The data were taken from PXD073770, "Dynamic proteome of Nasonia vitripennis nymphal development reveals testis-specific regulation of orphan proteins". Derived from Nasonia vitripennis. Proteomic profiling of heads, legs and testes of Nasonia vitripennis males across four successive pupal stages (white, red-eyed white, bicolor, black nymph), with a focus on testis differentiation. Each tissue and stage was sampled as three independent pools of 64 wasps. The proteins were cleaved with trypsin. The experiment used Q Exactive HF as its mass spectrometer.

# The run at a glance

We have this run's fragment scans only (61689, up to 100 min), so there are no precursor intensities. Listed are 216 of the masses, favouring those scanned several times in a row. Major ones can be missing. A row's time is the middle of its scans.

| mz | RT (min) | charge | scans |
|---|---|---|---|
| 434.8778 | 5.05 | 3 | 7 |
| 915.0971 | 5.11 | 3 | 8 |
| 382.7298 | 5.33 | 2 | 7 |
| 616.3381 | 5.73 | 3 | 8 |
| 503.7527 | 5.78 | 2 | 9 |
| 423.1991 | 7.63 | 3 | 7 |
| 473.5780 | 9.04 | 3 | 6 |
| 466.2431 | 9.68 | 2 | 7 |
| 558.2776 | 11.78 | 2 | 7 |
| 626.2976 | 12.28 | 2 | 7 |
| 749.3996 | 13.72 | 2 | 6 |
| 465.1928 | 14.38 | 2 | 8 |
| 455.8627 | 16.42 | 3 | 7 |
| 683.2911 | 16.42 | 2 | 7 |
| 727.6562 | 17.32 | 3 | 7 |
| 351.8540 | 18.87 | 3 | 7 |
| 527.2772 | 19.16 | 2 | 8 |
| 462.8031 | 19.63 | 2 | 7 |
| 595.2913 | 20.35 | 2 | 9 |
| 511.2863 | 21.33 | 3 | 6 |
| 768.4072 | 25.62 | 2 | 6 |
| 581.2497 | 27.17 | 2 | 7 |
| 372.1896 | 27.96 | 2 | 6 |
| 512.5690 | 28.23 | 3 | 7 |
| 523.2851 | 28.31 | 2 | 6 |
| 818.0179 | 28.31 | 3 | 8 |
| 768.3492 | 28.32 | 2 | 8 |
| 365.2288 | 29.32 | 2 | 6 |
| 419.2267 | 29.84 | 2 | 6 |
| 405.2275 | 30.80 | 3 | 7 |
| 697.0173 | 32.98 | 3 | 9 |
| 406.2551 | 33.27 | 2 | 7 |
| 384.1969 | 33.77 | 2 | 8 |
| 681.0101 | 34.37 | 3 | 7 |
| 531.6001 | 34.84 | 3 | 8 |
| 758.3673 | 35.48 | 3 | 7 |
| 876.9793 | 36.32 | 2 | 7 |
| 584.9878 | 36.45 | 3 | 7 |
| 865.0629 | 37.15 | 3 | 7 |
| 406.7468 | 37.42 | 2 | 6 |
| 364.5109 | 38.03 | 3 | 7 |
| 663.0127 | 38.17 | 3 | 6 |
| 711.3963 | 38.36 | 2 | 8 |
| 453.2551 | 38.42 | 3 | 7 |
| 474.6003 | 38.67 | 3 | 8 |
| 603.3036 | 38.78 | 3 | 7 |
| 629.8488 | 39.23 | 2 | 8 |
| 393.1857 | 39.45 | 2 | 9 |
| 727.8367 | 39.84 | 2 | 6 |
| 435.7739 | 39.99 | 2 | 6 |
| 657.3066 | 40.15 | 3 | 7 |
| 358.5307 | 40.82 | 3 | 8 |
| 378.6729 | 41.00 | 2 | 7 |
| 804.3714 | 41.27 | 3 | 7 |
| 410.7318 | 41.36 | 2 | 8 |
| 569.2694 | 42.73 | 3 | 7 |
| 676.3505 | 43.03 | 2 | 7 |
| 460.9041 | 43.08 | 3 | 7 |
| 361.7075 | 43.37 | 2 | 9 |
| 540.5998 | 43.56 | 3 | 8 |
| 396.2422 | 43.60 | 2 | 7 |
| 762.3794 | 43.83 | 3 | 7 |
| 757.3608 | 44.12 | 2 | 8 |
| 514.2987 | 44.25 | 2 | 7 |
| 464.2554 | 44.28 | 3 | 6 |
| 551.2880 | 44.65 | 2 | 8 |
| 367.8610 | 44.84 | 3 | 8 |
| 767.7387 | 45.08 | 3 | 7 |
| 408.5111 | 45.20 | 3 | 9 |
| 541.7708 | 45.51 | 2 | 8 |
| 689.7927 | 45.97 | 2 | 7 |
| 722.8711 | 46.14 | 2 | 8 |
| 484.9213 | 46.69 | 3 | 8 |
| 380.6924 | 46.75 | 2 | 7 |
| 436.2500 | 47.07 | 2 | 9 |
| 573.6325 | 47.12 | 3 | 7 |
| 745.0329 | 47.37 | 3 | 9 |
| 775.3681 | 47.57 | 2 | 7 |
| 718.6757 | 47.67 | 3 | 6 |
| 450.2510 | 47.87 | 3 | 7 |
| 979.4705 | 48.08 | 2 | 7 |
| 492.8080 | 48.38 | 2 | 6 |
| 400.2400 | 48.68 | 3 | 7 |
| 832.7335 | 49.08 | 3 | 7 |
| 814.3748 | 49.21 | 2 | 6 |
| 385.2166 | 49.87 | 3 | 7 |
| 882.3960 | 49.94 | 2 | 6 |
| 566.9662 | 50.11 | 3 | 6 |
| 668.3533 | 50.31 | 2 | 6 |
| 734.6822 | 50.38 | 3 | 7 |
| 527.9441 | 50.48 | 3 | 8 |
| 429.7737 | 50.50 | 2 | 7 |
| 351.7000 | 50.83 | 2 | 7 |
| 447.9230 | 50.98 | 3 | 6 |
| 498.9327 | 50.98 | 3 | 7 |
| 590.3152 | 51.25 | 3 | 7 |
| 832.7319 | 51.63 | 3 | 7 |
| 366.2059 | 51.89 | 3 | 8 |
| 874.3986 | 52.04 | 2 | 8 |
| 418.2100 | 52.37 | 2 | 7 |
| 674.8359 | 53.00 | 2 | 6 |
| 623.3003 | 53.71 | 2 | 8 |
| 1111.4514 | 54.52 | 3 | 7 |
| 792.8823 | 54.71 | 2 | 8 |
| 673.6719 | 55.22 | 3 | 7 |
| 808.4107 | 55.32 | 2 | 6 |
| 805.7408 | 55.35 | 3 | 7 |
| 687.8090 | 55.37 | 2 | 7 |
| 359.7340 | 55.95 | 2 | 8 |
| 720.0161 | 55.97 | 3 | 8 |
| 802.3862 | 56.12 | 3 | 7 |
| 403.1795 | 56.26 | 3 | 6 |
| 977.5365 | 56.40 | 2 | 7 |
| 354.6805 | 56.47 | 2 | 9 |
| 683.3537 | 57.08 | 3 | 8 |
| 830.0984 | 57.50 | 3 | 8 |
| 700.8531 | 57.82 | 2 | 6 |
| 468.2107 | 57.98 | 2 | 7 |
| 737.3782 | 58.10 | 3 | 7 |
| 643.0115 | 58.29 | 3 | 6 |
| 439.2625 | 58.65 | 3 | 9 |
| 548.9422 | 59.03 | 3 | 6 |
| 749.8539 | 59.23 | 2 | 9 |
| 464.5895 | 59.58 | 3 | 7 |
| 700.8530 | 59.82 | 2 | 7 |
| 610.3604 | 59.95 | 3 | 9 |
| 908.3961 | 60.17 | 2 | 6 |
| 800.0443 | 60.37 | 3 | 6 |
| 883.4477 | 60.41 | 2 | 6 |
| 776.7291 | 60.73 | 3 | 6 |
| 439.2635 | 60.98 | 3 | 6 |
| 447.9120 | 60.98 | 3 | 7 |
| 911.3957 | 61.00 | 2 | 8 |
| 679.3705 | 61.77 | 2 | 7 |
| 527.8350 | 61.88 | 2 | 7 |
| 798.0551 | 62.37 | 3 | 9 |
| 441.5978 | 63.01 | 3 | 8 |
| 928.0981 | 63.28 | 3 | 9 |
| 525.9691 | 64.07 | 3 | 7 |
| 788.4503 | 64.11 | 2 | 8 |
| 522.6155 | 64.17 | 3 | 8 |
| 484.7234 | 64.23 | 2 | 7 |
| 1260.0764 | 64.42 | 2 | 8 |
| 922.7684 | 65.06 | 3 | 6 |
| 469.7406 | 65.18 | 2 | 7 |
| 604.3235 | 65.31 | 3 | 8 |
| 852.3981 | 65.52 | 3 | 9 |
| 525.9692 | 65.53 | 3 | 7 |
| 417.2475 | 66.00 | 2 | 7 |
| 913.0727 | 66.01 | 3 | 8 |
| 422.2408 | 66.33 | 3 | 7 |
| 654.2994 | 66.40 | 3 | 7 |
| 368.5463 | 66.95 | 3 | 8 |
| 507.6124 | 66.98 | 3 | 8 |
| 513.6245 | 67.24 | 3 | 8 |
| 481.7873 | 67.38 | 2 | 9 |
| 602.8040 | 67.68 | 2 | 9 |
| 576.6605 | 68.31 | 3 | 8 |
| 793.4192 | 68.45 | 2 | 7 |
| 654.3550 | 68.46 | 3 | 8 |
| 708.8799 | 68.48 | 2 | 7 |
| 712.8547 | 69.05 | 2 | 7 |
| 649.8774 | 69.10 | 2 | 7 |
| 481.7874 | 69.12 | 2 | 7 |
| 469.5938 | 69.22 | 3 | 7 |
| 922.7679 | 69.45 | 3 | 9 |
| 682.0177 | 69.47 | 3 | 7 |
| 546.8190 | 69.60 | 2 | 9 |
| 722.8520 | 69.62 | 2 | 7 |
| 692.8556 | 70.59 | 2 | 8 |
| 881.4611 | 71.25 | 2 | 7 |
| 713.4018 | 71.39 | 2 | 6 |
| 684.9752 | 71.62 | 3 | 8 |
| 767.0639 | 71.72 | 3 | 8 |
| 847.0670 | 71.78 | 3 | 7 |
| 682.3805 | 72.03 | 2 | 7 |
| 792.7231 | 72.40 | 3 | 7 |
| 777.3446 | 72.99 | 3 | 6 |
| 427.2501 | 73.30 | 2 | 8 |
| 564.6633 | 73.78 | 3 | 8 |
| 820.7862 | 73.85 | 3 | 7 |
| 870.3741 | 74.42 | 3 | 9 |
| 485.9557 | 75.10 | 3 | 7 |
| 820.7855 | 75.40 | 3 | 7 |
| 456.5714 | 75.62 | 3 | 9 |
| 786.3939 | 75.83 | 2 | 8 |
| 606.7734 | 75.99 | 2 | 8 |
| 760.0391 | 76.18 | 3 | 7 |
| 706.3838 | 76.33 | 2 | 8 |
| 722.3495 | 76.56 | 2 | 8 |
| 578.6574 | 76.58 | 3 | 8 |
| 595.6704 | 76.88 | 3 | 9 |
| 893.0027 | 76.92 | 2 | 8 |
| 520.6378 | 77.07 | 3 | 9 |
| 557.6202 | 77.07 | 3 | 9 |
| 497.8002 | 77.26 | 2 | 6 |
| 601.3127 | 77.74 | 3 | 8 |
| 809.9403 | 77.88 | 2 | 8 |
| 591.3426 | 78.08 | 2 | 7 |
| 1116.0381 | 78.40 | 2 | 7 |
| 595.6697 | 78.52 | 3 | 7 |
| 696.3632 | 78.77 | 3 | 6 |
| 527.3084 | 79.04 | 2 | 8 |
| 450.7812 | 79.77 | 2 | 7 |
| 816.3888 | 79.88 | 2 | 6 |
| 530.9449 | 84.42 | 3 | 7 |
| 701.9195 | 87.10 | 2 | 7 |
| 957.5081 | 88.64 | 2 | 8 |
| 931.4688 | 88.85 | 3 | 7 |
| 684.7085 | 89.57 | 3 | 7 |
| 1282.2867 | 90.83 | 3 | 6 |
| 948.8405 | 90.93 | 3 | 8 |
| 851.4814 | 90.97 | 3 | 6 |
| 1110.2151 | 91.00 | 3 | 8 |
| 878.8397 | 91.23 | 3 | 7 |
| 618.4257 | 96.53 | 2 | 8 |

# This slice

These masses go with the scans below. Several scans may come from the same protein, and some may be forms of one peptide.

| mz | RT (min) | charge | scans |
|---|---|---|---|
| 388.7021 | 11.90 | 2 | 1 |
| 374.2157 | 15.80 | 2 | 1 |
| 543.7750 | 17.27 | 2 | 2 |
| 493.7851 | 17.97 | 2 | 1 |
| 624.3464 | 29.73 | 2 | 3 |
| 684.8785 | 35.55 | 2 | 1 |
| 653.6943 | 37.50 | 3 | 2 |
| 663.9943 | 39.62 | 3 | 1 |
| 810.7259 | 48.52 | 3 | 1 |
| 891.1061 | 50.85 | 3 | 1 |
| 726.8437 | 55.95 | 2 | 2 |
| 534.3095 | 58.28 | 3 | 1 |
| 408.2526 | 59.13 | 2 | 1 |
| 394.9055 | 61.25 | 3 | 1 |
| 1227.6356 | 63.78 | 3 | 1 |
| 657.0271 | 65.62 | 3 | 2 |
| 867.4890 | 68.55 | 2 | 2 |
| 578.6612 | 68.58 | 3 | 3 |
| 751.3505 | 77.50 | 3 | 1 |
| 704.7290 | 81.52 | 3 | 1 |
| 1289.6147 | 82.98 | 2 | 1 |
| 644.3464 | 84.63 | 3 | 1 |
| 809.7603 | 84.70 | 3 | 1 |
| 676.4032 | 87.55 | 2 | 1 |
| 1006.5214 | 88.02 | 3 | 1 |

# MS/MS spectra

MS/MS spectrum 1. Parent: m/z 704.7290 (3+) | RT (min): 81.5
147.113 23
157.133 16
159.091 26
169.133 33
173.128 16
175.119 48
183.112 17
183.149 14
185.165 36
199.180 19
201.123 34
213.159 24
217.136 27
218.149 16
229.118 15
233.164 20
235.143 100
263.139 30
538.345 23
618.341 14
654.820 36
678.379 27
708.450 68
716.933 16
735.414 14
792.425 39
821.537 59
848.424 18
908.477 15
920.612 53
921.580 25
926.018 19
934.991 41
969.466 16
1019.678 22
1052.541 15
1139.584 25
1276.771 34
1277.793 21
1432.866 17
Interpretation: VYSTTQGVEQVVLGLHIIR
Confidence in the match: 99%
Protein: U6 snRNA-associated Sm-like protein LSm8 (100120678, A0A7M7G5N2)
Labelled peaks: {"175.119": "y1+", "538.345": "y4+", "708.450": "y6+", "821.537": "y7+", "920.612": "y8+", "1019.678": "y9+", "1276.771": "y11+", "1432.866": "y13+", "716.933": "y13++", "263.139": "b2+", "235.143": "a2+", "185.165": "internal VL-CO", "201.123": "internal VE-CO", "213.159": "internal VL", "229.118": "internal VE"}

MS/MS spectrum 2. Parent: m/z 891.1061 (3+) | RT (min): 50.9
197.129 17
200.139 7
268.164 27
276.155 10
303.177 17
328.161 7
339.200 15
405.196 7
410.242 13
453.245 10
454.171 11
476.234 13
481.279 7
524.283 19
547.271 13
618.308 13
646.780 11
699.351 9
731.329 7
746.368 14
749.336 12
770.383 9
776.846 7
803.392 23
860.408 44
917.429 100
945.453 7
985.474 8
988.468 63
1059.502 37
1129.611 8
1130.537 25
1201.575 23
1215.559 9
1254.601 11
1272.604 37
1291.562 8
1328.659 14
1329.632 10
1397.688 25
Interpretation: EKLC(cam)SMPVGGAAAPVAAAAGGGGAAAAEEK with an M+2 precursor
Confidence in the match: 99%
Protein: Large ribosomal subunit protein P2 (100118234, A0A7M7R037)
Labelled peaks: {"276.155": "y2+", "405.196": "y3+", "476.234": "y4+", "547.271": "y5+", "618.308": "y6+", "746.368": "y8+", "803.392": "y9+", "860.408": "y10+", "917.429": "y11+", "988.468": "y12+", "1397.688": "y17+", "699.351": "y17++", "749.336": "b6+", "945.453": "b8+", "1059.502": "b10+", "1130.537": "b11+", "1201.575": "b12+", "1272.604": "b13+", "770.383": "b16++", "1254.601": "b13-H2O+", "197.129": "internal PV", "268.164": "internal APV", "339.200": "internal AAPV", "410.242": "internal PVAAA", "453.245": "internal PVGGAA", "481.279": "internal PVAAAA"}

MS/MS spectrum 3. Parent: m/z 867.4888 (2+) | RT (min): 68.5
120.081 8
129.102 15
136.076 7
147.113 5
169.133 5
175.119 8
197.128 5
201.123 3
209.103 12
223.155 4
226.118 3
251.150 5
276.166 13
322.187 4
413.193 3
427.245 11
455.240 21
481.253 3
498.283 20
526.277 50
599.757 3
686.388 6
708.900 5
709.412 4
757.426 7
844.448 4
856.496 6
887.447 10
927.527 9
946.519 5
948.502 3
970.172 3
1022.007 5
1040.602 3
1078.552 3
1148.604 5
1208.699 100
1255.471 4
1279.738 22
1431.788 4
Interpretation: GFLHAPALAVAPAIETR
Confidence in the match: 99%
Protein: Uncharacterized protein (A0A7M7IQC2)
Labelled peaks: {"175.119": "y1+", "276.166": "y2+", "686.388": "y6+", "757.426": "y7+", "856.496": "y8+", "927.527": "y9+", "1040.602": "y10+", "1208.699": "y12+", "1279.738": "y13+", "708.900": "y14++", "455.240": "b4+", "526.277": "b5+", "427.245": "a4+", "498.283": "a5+", "209.103": "internal HA", "223.155": "internal LH-CO", "251.150": "internal LH", "322.187": "internal LHA", "120.081": "imm(F)"}

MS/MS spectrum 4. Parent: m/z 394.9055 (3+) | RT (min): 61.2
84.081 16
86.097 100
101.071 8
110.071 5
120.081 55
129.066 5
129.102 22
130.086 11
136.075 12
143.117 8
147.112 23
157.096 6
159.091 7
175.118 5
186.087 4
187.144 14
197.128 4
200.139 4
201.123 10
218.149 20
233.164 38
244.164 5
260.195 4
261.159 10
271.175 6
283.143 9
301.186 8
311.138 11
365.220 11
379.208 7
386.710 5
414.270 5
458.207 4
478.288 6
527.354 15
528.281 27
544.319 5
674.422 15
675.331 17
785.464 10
Interpretation: VGAGLLQHFIK
Confidence in the match: 99%
Protein: Sphingomyelin phosphodiesterase (A0A7M7R1K6)
Labelled peaks: {"147.112": "y1+", "260.195": "y2+", "544.319": "y4+", "785.464": "y6+", "478.288": "y8++", "157.096": "b2+", "130.086": "y1-NH3+", "129.102": "a2+", "200.139": "a3+", "129.066": "internal GA", "186.087": "internal GAG", "379.208": "internal LQH", "84.081": "imm(K-NH3)", "86.097": "imm(L/I)", "101.071": "imm(Q)", "110.071": "imm(H)", "120.081": "imm(F)"}
Looks chimeric with: IFLIGPK, 2+, precursor 394.26. Ions: y2+ 244.164, b2+ 261.159, y3+ 301.186, y4+ 414.270, y5+ 527.354, y6+ 674.422

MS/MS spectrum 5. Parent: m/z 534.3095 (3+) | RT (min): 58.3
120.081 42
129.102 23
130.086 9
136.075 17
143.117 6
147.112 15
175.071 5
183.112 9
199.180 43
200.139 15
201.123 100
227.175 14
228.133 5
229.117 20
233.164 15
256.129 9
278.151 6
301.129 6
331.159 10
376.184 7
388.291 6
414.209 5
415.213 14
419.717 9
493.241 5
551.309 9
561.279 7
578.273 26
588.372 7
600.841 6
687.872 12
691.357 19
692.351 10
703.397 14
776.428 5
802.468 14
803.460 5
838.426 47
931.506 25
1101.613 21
Interpretation: ILSSVGIEVDAEKLK
Confidence in the match: 99%
Protein: Large ribosomal subunit protein P2 (100118234, A0A7M7R037)
Labelled peaks: {"147.112": "y1+", "388.291": "y3+", "588.372": "y5+", "703.397": "y6+", "802.468": "y7+", "931.506": "y8+", "1101.613": "y10+", "551.309": "y10++", "600.841": "y11++", "687.872": "y13++", "227.175": "b2+", "129.102": "y1-H2O+", "130.086": "y1-NH3+", "199.180": "a2+", "331.159": "internal SSVG"}
Looks chimeric with: DIFIYHMK, 2+, precursor 533.77. Ions: b2+ 229.117, y2+ 278.151, b3+ 376.184, y3+ 415.213, y4+ 578.273, y5+ 691.357, y6+ 838.426

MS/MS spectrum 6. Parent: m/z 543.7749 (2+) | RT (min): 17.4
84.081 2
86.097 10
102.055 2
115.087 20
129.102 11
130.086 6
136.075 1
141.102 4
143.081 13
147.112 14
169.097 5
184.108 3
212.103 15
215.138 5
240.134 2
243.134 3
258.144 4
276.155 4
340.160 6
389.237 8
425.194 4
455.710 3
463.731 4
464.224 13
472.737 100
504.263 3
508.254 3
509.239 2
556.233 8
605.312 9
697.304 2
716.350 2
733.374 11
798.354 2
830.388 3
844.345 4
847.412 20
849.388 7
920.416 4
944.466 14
Interpretation: AAPNQTDIEK
Confidence in the match: 99%
Protein: Large ribosomal subunit protein P2 (100118234, A0A7M7R037)
Labelled peaks: {"147.112": "y1+", "276.155": "y2+", "389.237": "y3+", "504.263": "y4+", "605.312": "y5+", "733.374": "y6+", "847.412": "y7+", "944.466": "y8+", "472.737": "y8++", "508.254": "y9++", "143.081": "b2+", "240.134": "b3+", "129.102": "y1-H2O+", "130.086": "y1-NH3+", "258.144": "y2-H2O+", "716.350": "y6-NH3+", "830.388": "y7-NH3+", "463.731": "y8-H2O++", "464.224": "b5-H2O+", "115.087": "a2+", "141.102": "internal AP-CO", "169.097": "internal AP", "184.108": "internal PN-CO", "212.103": "internal PN", "215.138": "internal IE-CO", "243.134": "internal IE", "340.160": "internal PNQ", "556.233": "internal PNQTD", "84.081": "imm(K-NH3)", "86.097": "imm(L/I)", "102.055": "imm(E)"}

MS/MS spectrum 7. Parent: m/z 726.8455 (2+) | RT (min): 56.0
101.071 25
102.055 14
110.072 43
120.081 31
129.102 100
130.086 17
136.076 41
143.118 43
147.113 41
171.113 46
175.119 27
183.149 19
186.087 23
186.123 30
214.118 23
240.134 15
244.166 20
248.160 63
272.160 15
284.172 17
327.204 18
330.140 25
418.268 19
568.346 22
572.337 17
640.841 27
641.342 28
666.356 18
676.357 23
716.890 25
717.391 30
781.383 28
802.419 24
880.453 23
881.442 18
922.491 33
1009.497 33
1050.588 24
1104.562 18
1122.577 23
Interpretation: unidentified
Seems to contain ions of: VATEKDFLEAVTK, 2+, precursor 725.89. Ions: y1+ 147.113, b2+ 171.113, y2+ 248.160, b3+ 272.160, y4+ 418.268, y8+ 922.491, y9+ 1050.588, b10+ 1104.562

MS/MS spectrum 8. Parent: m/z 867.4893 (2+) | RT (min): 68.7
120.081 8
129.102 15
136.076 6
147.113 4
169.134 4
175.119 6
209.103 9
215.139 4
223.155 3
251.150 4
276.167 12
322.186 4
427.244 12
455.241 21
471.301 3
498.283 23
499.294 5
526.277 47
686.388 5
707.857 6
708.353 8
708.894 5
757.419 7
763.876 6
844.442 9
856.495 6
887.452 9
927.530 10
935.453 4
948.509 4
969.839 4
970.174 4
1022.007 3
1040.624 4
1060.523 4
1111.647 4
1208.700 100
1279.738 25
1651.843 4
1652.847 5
Same precursor as scan 3 and at about the same time. The peaks in common include scan 3's y1+, y2+, y6+, y7+, y8+, y9+, y12+ and y13+.
Interpretation: GFLHAPALAVAPAIETR
Confidence in the match: 99%
Protein: Uncharacterized protein (A0A7M7IQC2)
Labelled peaks: {"175.119": "y1+", "276.167": "y2+", "686.388": "y6+", "757.419": "y7+", "856.495": "y8+", "927.530": "y9+", "1111.647": "y11+", "1208.700": "y12+", "1279.738": "y13+", "455.241": "b4+", "526.277": "b5+", "427.244": "a4+", "498.283": "a5+", "209.103": "internal HA", "223.155": "internal LH-CO", "251.150": "internal LH", "322.186": "internal LHA", "120.081": "imm(F)"}

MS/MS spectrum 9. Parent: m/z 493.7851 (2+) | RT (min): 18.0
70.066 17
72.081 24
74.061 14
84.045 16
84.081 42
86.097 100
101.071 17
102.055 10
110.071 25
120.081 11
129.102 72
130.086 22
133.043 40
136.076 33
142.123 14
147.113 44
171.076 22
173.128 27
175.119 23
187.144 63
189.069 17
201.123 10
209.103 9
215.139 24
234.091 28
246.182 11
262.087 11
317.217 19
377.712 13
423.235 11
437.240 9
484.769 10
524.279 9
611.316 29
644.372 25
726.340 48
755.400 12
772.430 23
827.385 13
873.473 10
Interpretation: LTQNNVAVK
Confidence in the match: 99%
Protein: Uncharacterized protein (A0A7M7QIN9)
Labelled peaks: {"147.113": "y1+", "246.182": "y2+", "317.217": "y3+", "644.372": "y6+", "772.430": "y7+", "873.473": "y8+", "437.240": "y8++", "215.139": "b2+", "129.102": "y1-H2O+", "130.086": "y1-NH3+", "755.400": "y7-NH3+", "187.144": "a2+", "72.081": "imm(V)", "74.061": "imm(T)", "84.045": "imm(Q-NH3)", "84.081": "imm(K-NH3)", "86.097": "imm(L/I)", "101.071": "imm(Q)"}

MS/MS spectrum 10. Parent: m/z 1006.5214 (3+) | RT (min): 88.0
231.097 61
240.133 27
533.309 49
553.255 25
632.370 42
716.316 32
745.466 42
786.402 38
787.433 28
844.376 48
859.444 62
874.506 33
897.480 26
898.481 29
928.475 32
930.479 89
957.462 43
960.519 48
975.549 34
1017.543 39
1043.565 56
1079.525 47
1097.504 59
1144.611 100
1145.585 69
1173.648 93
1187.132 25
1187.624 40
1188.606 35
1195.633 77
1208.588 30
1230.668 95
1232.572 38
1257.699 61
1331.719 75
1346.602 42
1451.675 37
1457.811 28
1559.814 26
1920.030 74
Interpretation: TELGDQGPDALPTYTSLLTLANNFSHLK with an M+1 precursor
Confidence in the match: 90%
Protein: Uncharacterized protein (A0A7M7QIN9)
Labelled peaks: {"859.444": "y7+", "930.479": "y8+", "1043.565": "y9+", "1144.611": "y10+", "1257.699": "y11+", "1457.811": "y13+", "1920.030": "y17+", "960.519": "y17++", "1187.132": "y22++", "231.097": "b2+", "1097.504": "b11+", "1187.624": "y22++ isotope"}

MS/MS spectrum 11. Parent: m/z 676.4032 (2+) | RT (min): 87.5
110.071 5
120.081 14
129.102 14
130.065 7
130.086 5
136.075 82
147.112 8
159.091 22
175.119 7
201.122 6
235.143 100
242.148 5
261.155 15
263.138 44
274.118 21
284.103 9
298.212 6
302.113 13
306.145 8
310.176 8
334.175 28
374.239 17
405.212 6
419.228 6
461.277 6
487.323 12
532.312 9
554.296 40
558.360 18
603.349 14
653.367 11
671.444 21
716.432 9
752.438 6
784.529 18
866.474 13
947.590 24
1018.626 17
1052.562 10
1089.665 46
Interpretation: YVAAYLLAILGGK
Confidence in the match: 99%
Protein: Large ribosomal subunit protein P2 (100118234, A0A7M7R037)
Labelled peaks: {"147.112": "y1+", "261.155": "y3+", "374.239": "y4+", "487.323": "y5+", "558.360": "y6+", "671.444": "y7+", "784.529": "y8+", "947.590": "y9+", "1018.626": "y10+", "1089.665": "y11+", "263.138": "b2+", "334.175": "b3+", "405.212": "b4+", "129.102": "y1-H2O+", "130.086": "y1-NH3+", "235.143": "a2+", "242.148": "internal VAA", "298.212": "internal LLA", "306.145": "internal AAY", "419.228": "internal AAYL", "461.277": "internal AYLL", "136.075": "imm(Y)"}
Looks chimeric with: DWWNVVPFYK, 2+, precursor 677.34. Ions: b2+ 302.113, y2+ 310.176, y4+ 554.296, y5+ 653.367, y6+ 752.438, y7+ 866.474

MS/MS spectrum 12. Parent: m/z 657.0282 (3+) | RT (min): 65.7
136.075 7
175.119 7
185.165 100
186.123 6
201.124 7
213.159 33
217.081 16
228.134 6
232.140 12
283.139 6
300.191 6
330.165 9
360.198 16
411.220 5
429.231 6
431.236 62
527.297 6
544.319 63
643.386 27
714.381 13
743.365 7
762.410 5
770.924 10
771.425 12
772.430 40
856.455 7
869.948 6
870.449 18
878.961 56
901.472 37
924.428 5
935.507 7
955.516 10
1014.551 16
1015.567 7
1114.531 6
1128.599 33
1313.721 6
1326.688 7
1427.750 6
Interpretation: VISELNGKNIEEVIAQGR
Confidence in the match: 99%
Protein: Large ribosomal subunit protein P2 (100118234, A0A7M7R037)
Labelled peaks: {"175.119": "y1+", "232.140": "y2+", "360.198": "y3+", "431.236": "y4+", "544.319": "y5+", "643.386": "y6+", "772.430": "y7+", "901.472": "y8+", "1014.551": "y9+", "1128.599": "y10+", "1313.721": "y12+", "1427.750": "y13+", "714.381": "y13++", "770.924": "y14++", "878.961": "y16++", "935.507": "y17++", "213.159": "b2+", "300.191": "b3+", "429.231": "b4+", "955.516": "b9+", "1326.688": "b12+", "527.297": "y5-NH3+", "762.410": "y14-NH3++", "869.948": "y16-H2O++", "870.449": "y16-NH3++", "411.220": "b4-H2O+", "185.165": "a2+", "186.123": "internal GK", "201.124": "internal IS", "217.081": "internal SE", "228.134": "internal LN", "330.165": "internal ISE", "771.425": "y14++ isotope"}

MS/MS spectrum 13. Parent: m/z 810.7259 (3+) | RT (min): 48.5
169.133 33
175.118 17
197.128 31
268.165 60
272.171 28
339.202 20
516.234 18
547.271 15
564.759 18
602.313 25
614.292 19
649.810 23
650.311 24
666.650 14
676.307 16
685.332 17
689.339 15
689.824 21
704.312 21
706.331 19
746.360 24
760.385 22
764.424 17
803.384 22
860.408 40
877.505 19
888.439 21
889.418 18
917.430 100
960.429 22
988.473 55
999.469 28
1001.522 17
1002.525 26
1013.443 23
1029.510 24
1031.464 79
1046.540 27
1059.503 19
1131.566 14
Interpretation: LC(cam)SM(ox)PVGGAAAPVAAAAGGGGAAAAEEK with an M+2 precursor
Confidence in the match: 90%
Protein: Large ribosomal subunit protein P2 (100118234, A0A7M7R037)
Labelled peaks: {"547.271": "y5+", "689.339": "y7+", "746.360": "y8+", "803.384": "y9+", "860.408": "y10+", "917.430": "y11+", "988.473": "y12+", "1059.503": "y13+", "704.312": "b6+", "960.429": "b10+", "1031.464": "b11+", "1013.443": "b11-H2O+", "169.133": "internal PV-CO", "197.128": "internal PV", "268.165": "internal APV", "339.202": "internal AAPV"}

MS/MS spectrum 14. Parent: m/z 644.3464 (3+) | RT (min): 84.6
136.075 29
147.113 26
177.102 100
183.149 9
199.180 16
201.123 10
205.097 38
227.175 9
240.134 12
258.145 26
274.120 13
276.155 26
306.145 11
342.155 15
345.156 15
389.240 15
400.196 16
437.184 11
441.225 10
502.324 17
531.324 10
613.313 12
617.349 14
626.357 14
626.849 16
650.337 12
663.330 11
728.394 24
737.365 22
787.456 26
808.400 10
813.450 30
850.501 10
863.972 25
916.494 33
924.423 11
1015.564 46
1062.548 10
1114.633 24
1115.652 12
Interpretation: GFTGIFGHVVEGLDLIEK
Confidence in the match: 99%
Protein: Uncharacterized protein (A0A7M7QIN9)
Labelled peaks: {"147.113": "y1+", "276.155": "y2+", "389.240": "y3+", "502.324": "y4+", "617.349": "y5+", "787.456": "y7+", "916.494": "y8+", "1015.564": "y9+", "1114.633": "y10+", "626.357": "y11++", "728.394": "y13++", "813.450": "y15++", "863.972": "y16++", "205.097": "b2+", "306.145": "b3+", "258.145": "y2-H2O+", "345.156": "b4-H2O+", "400.196": "b8-H2O++", "177.102": "a2+", "199.180": "internal LI-CO", "227.175": "internal LI", "342.155": "internal FGH", "441.225": "internal FGHV"}

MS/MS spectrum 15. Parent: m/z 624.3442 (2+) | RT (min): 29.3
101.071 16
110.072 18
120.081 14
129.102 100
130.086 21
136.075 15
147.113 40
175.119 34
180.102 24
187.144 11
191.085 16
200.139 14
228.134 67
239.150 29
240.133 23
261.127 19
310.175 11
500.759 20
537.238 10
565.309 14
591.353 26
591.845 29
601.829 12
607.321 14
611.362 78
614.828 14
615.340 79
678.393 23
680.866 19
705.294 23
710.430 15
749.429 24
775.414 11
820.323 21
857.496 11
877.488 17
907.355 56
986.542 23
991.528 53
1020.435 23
Interpretation: QKNQALNYLR
Confidence in the match: 99%
Protein: Charged multivesicular body protein 1b (100115037, A0A7M7LMV2)
Labelled peaks: {"175.119": "y1+", "565.309": "y4+", "678.393": "y5+", "749.429": "y6+", "877.488": "y7+", "991.528": "y8+", "239.150": "b2-H2O+", "240.133": "b2-NH3+", "101.071": "a1+", "615.340": "prec-H2O++", "136.075": "imm(Y)"}
Looks chimeric with: INISDGSC(cam)PER, 2+, precursor 624.29. Ions: b2+ 228.134, y6+ 705.294, y7+ 820.323, y8+ 907.355, y9+ 1020.435

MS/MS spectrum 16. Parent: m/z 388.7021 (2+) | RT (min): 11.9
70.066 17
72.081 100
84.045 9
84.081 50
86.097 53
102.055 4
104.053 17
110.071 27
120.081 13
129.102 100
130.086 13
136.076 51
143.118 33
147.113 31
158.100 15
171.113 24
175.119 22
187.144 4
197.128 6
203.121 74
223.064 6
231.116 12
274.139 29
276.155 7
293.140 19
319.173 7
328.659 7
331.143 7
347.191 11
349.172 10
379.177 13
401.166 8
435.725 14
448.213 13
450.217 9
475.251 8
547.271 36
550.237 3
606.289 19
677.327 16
Interpretation: VAMQAEK
Confidence in the match: 99%
Protein: 4a-hydroxytetrahydrobiopterin dehydratase (A0A7M7Q4K9)
Labelled peaks: {"147.113": "y1+", "276.155": "y2+", "347.191": "y3+", "475.251": "y4+", "606.289": "y5+", "677.327": "y6+", "171.113": "b2+", "129.102": "y1-H2O+", "130.086": "y1-NH3+", "143.118": "a2+", "331.143": "internal AMQ", "72.081": "imm(V)", "84.045": "imm(E-H2O)", "84.081": "imm(K-NH3)", "102.055": "imm(E)", "104.053": "imm(M)"}

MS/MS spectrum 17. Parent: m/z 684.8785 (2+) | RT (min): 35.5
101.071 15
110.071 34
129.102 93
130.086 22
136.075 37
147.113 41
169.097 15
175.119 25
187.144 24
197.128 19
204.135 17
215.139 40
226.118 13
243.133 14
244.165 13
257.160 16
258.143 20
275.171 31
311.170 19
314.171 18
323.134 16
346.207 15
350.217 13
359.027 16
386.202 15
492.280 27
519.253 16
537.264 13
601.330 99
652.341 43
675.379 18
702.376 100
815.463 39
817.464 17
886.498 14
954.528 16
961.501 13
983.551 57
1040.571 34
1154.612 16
Interpretation: LTNGPALTPSAAAGK
Confidence in the match: 99%
Protein: Sphingomyelin phosphodiesterase (A0A7M7R1K6)
Labelled peaks: {"147.113": "y1+", "204.135": "y2+", "275.171": "y3+", "346.207": "y4+", "601.330": "y7+", "702.376": "y8+", "815.463": "y9+", "886.498": "y10+", "983.551": "y11+", "492.280": "y11++", "1040.571": "y12+", "1154.612": "y13+", "215.139": "b2+", "386.202": "b4+", "129.102": "y1-H2O+", "130.086": "y1-NH3+", "257.160": "y3-H2O+", "258.143": "y3-NH3+", "197.128": "b2-H2O+", "311.170": "b3-H2O+", "537.264": "b6-NH3+", "187.144": "a2+", "169.097": "internal PA", "226.118": "internal GPA"}

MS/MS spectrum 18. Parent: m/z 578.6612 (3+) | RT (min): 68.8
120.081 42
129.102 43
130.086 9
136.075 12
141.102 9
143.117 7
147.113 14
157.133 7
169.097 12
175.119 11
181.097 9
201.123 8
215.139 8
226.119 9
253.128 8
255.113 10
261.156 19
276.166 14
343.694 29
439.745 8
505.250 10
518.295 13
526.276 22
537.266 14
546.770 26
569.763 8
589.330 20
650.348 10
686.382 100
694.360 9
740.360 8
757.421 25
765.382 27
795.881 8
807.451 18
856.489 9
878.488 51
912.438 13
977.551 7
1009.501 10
The same neutral mass as scan 3, at another charge and at about the same time. The peaks in common include that scan's b5+, y1+, y2+, y6+, y7+ and y8+.
Interpretation: GFLHAPALAVAPAIETR
Confidence in the match: 99%
Protein: Uncharacterized protein (A0A7M7IQC2)
Labelled peaks: {"175.119": "y1+", "276.166": "y2+", "518.295": "y4+", "589.330": "y5+", "686.382": "y6+", "343.694": "y6++", "757.421": "y7+", "856.489": "y8+", "526.276": "b5+", "694.360": "b7+", "807.451": "b8+", "878.488": "b9+", "439.745": "b9++", "977.551": "b10+", "141.102": "internal AP-CO", "169.097": "internal AP", "120.081": "imm(F)"}

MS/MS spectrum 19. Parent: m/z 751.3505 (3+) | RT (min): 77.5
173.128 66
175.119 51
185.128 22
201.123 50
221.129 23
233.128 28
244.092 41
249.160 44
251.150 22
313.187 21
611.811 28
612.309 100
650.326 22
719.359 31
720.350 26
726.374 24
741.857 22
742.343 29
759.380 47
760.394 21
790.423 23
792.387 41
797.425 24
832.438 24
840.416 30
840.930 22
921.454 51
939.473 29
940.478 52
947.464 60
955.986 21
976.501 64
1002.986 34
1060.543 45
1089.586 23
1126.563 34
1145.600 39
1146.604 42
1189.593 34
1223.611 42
Interpretation: SIFEDGYFM(ox)PDDTKFPAVR with an M+1 precursor
Confidence in the match: 60%
Alternative assignments: anything else (40%)
Protein: Uncharacterized protein (A0A7M7QIN9), if the peptide is right
Labelled peaks: {"175.119": "y1+", "1145.600": "y10+", "720.350": "y12++", "201.123": "b2+", "173.128": "a2+", "1146.604": "y10+ isotope"}

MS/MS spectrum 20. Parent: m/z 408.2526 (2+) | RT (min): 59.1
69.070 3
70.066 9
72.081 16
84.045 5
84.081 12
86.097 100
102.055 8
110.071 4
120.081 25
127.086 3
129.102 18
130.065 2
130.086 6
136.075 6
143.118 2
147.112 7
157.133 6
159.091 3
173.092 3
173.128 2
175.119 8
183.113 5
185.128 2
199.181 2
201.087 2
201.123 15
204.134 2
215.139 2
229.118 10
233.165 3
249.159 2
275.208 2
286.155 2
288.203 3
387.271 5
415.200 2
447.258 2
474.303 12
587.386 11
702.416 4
Interpretation: LDLSVIR
Confidence in the match: 99%
Protein: U6 snRNA-associated Sm-like protein LSm8 (100120678, A0A7M7G5N2)
Labelled peaks: {"175.119": "y1+", "288.203": "y2+", "387.271": "y3+", "474.303": "y4+", "587.386": "y5+", "702.416": "y6+", "229.118": "b2+", "201.123": "a2+", "72.081": "imm(V)", "86.097": "imm(L/I)"}

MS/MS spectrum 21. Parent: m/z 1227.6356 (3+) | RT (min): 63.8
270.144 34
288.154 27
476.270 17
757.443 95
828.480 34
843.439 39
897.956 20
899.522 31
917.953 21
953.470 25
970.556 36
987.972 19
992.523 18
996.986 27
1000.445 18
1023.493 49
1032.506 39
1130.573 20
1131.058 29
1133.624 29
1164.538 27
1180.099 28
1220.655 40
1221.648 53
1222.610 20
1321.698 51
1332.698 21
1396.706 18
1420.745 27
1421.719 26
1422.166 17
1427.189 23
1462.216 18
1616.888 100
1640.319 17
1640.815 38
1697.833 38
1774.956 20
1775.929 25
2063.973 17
Interpretation: TSVIGETTVESHGNSVVHASAPVVTSYAAAPAIVETK with an M+1 precursor
Confidence in the match: 90%
Protein: Uncharacterized protein (A0A7M7IQC2)
Labelled peaks: {"476.270": "y4+", "757.443": "y7+", "828.480": "y8+", "899.522": "y9+", "970.556": "y10+", "1133.624": "y11+", "1220.655": "y12+", "1321.698": "y13+", "1420.745": "y14+", "1616.888": "y16+", "1774.956": "y18+", "1396.706": "y28++", "1640.319": "y33++", "288.154": "b3+", "1697.833": "b17+", "917.953": "b18++", "953.470": "b19++", "996.986": "b20++", "2063.973": "b21+", "1032.506": "b21++", "1130.573": "b23++", "1180.099": "b24++", "1462.216": "b30++", "270.144": "b3-H2O+", "987.972": "b20-H2O++", "1023.493": "b21-H2O++", "1221.648": "y12+ isotope", "1640.815": "y33++ isotope"}

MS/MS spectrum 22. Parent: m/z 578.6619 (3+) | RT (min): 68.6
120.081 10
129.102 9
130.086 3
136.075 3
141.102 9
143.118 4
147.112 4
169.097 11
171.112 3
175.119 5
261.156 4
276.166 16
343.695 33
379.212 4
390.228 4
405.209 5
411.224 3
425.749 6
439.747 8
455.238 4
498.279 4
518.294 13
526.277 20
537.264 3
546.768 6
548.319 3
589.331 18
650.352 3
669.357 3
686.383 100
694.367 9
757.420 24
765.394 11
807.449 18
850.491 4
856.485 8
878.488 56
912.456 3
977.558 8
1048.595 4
The same neutral mass as scan 8, at another charge and at about the same time. The peaks in common include that scan's b4+, b5+, y1+, y2+, y6+, y7+ and y8+.
Interpretation: GFLHAPALAVAPAIETR
Confidence in the match: 99%
Protein: Uncharacterized protein (A0A7M7IQC2)
Labelled peaks: {"175.119": "y1+", "276.166": "y2+", "405.209": "y3+", "518.294": "y4+", "589.331": "y5+", "686.383": "y6+", "343.695": "y6++", "757.420": "y7+", "379.212": "y7++", "856.485": "y8+", "455.238": "b4+", "526.277": "b5+", "694.367": "b7+", "807.449": "b8+", "878.488": "b9+", "439.747": "b9++", "977.558": "b10+", "1048.595": "b11+", "669.357": "y6-NH3+", "498.279": "a5+", "850.491": "a9+", "141.102": "internal AP-CO", "143.118": "internal AV-CO", "169.097": "internal AP", "171.112": "internal AV", "411.224": "internal PAIE", "120.081": "imm(F)"}

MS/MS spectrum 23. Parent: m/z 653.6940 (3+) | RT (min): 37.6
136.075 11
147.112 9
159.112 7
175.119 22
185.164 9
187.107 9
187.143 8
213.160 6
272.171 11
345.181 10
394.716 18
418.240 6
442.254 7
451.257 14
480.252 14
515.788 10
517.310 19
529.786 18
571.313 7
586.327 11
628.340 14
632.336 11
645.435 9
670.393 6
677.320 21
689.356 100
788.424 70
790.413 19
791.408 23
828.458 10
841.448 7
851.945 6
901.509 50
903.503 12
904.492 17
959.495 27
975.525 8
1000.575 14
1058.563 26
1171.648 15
Interpretation: IRTALDGTTEIRAVSAER
Confidence in the match: 90%
Protein: EGF-like domain-containing protein (A0A7M7QCQ8)
Labelled peaks: {"175.119": "y1+", "632.336": "y6+", "788.424": "y7+", "394.716": "y7++", "901.509": "y8+", "451.257": "y8++", "515.788": "y9++", "670.393": "b6+", "828.458": "b8+", "1058.563": "b10+", "529.786": "b10++", "1171.648": "b11+", "586.327": "b11++", "442.254": "y8-H2O++", "159.112": "internal VS-CO", "187.107": "internal VS"}

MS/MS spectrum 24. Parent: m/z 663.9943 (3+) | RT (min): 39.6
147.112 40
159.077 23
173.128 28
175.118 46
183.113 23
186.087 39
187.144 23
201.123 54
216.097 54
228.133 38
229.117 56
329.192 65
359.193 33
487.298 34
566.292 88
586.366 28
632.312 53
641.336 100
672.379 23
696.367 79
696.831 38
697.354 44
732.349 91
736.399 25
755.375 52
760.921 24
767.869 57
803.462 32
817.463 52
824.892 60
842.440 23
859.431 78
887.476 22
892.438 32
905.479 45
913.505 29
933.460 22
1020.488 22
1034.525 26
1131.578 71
Interpretation: LDLNAAESGVQHNPSQPGR
Confidence in the match: 99%
Protein: Ras-related protein Rab-14 (A0A7M7TBW2)
Labelled peaks: {"175.118": "y1+", "329.192": "y3+", "641.336": "y6+", "755.375": "y7+", "892.438": "y8+", "1020.488": "y9+", "632.312": "y12++", "696.831": "y13++", "732.349": "y14++", "767.869": "y15++", "824.892": "y16++", "229.117": "b2+", "201.123": "a2+", "186.087": "internal NA", "216.097": "internal SQ", "228.133": "internal LN"}
Looks chimeric with: KPQDNLYPEGDFVSRPK, 3+, precursor 664.01. Ions: y1+ 147.112, y4+ 487.298, y5+ 586.366, b6+ 696.367, b7+ 859.431, y8+ 905.479, y9+ 1034.525, y10+ 1131.578

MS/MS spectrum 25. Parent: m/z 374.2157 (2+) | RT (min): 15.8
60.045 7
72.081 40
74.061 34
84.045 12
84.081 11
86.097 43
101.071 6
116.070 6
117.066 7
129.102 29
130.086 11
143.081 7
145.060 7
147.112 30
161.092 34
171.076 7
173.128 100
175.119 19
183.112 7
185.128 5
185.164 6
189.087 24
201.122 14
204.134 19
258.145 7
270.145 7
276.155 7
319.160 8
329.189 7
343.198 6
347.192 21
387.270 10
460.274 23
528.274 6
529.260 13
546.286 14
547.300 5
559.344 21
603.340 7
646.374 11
Interpretation: TSVIAEK
Confidence in the match: 99%
Protein: Uncharacterized protein (A0A7M7IQC2)
Labelled peaks: {"147.112": "y1+", "276.155": "y2+", "347.192": "y3+", "460.274": "y4+", "559.344": "y5+", "646.374": "y6+", "189.087": "b2+", "129.102": "y1-H2O+", "130.086": "y1-NH3+", "258.145": "y2-H2O+", "171.076": "b2-H2O+", "270.145": "b3-H2O+", "74.061": "a1+", "161.092": "a2+", "185.128": "internal IA", "60.045": "imm(S)", "72.081": "imm(V)", "84.045": "imm(E-H2O)", "84.081": "imm(K-NH3)", "86.097": "imm(L/I)"}

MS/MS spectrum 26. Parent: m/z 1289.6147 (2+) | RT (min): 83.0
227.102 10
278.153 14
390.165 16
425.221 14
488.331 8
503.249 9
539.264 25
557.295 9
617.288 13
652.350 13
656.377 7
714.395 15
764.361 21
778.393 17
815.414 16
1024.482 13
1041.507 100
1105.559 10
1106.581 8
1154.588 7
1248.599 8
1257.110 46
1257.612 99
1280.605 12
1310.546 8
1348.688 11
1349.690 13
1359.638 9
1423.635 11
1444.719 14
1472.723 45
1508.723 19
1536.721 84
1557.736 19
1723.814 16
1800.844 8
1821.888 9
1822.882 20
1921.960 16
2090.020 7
Interpretation: unknown

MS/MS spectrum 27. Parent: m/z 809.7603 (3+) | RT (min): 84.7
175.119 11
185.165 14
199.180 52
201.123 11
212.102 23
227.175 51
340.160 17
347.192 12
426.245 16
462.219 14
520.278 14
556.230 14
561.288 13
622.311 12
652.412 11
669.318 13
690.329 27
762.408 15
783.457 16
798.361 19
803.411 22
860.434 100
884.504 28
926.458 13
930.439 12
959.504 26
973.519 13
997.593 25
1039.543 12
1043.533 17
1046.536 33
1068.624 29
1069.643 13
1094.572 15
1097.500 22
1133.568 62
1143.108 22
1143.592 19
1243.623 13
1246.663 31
Interpretation: AAPNQTDIEKILSSVGIEVDAEK
Confidence in the match: 99%
Protein: Large ribosomal subunit protein P2 (100118234, A0A7M7R037)
Labelled peaks: {"347.192": "y3+", "462.219": "y4+", "561.288": "y5+", "690.329": "y6+", "803.411": "y7+", "860.434": "y8+", "959.504": "y9+", "1046.536": "y10+", "1133.568": "y11+", "1246.663": "y12+", "973.519": "y18++", "1094.572": "y20++", "199.180": "internal IL-CO", "201.123": "internal LS", "212.102": "internal PN", "227.175": "internal IL", "340.160": "internal PNQ", "669.318": "internal PNQTDI"}

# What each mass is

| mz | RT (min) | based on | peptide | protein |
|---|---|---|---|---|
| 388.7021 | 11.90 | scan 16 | VAMQAEK | 4a-hydroxytetrahydrobiopterin dehydratase (A0A7M7Q4K9) |
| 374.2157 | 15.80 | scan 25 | TSVIAEK | Uncharacterized protein (A0A7M7IQC2) |
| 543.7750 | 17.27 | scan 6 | AAPNQTDIEK | Large ribosomal subunit protein P2 (A0A7M7R037) |
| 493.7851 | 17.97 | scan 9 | LTQNNVAVK | Uncharacterized protein (A0A7M7QIN9) |
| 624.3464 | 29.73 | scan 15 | QKNQALNYLR | Charged multivesicular body protein 1b (A0A7M7LMV2) |
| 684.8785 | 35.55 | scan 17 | LTNGPALTPSAAAGK | Sphingomyelin phosphodiesterase (A0A7M7R1K6) |
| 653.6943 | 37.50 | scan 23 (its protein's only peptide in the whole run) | IRTALDGTTEIRAVSAER | EGF-like domain-containing protein (A0A7M7QCQ8) (rests on one peptide) |
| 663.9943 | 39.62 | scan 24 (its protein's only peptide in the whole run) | LDLNAAESGVQHNPSQPGR | Ras-related protein Rab-14 (A0A7M7TBW2) (rests on one peptide) |
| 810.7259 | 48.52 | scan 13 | LC(cam)SM(ox)PVGGAAAPVAAAAGGGGAAAAEEK with an M+2 precursor | Large ribosomal subunit protein P2 (A0A7M7R037) |
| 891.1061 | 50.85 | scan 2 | EKLC(cam)SMPVGGAAAPVAAAAGGGGAAAAEEK with an M+2 precursor | Large ribosomal subunit protein P2 (A0A7M7R037) |
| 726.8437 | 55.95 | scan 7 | unknown | - |
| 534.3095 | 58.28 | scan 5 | ILSSVGIEVDAEKLK | Large ribosomal subunit protein P2 (A0A7M7R037) |
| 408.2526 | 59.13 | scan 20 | LDLSVIR | U6 snRNA-associated Sm-like protein LSm8 (A0A7M7G5N2) |
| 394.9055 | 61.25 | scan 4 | VGAGLLQHFIK | Sphingomyelin phosphodiesterase (A0A7M7R1K6) |
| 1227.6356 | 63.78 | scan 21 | TSVIGETTVESHGNSVVHASAPVVTSYAAAPAIVETK with an M+1 precursor | Uncharacterized protein (A0A7M7IQC2) |
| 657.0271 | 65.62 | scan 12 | VISELNGKNIEEVIAQGR | Large ribosomal subunit protein P2 (A0A7M7R037) |
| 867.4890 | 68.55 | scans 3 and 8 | GFLHAPALAVAPAIETR | Uncharacterized protein (A0A7M7IQC2) |
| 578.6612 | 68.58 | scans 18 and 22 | GFLHAPALAVAPAIETR | Uncharacterized protein (A0A7M7IQC2) |
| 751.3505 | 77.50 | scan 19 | SIFEDGYFM(ox)PDDTKFPAVR with an M+1 precursor (uncertain) | Uncharacterized protein (A0A7M7QIN9), if the peptide is right |
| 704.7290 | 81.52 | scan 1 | VYSTTQGVEQVVLGLHIIR | U6 snRNA-associated Sm-like protein LSm8 (A0A7M7G5N2) |
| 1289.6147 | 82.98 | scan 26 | unknown | - |
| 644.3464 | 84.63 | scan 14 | GFTGIFGHVVEGLDLIEK | Uncharacterized protein (A0A7M7QIN9) |
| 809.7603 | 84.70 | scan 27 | AAPNQTDIEKILSSVGIEVDAEK | Large ribosomal subunit protein P2 (A0A7M7R037) |
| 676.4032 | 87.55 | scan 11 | YVAAYLLAILGGK | Large ribosomal subunit protein P2 (A0A7M7R037) |
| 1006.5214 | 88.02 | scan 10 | TELGDQGPDALPTYTSLLTLANNFSHLK with an M+1 precursor | Uncharacterized protein (A0A7M7QIN9) |

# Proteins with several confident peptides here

- Scans 1 and 20: 2 peptides of U6 snRNA-associated Sm-like protein LSm8 (100120678, A0A7M7G5N2). These scans cover residues 45-63 and 81-87 of its 96 residues.
- Scans 2, 5, 6, 11, 12, 13 and 27: 7 peptides of Large ribosomal subunit protein P2 (100118234, A0A7M7R037). These scans cover residues 3-40 and 42-89 of its 113 residues.
- Scans 3, 8, 18, 21, 22 and 25: 3 peptides of Uncharacterized protein (A0A7M7IQC2). These scans cover residues 19-72 and 87-93 of its 352 residues.
- Scans 4 and 17: 2 peptides of Sphingomyelin phosphodiesterase (A0A7M7R1K6). These scans cover residues 146-156 and 282-296 of its 711 residues.
- Scans 9, 10 and 14: 3 peptides of Uncharacterized protein (A0A7M7QIN9). These scans cover residues 96-132 and 623-640 of its 663 residues. Scan 19 may belong here too.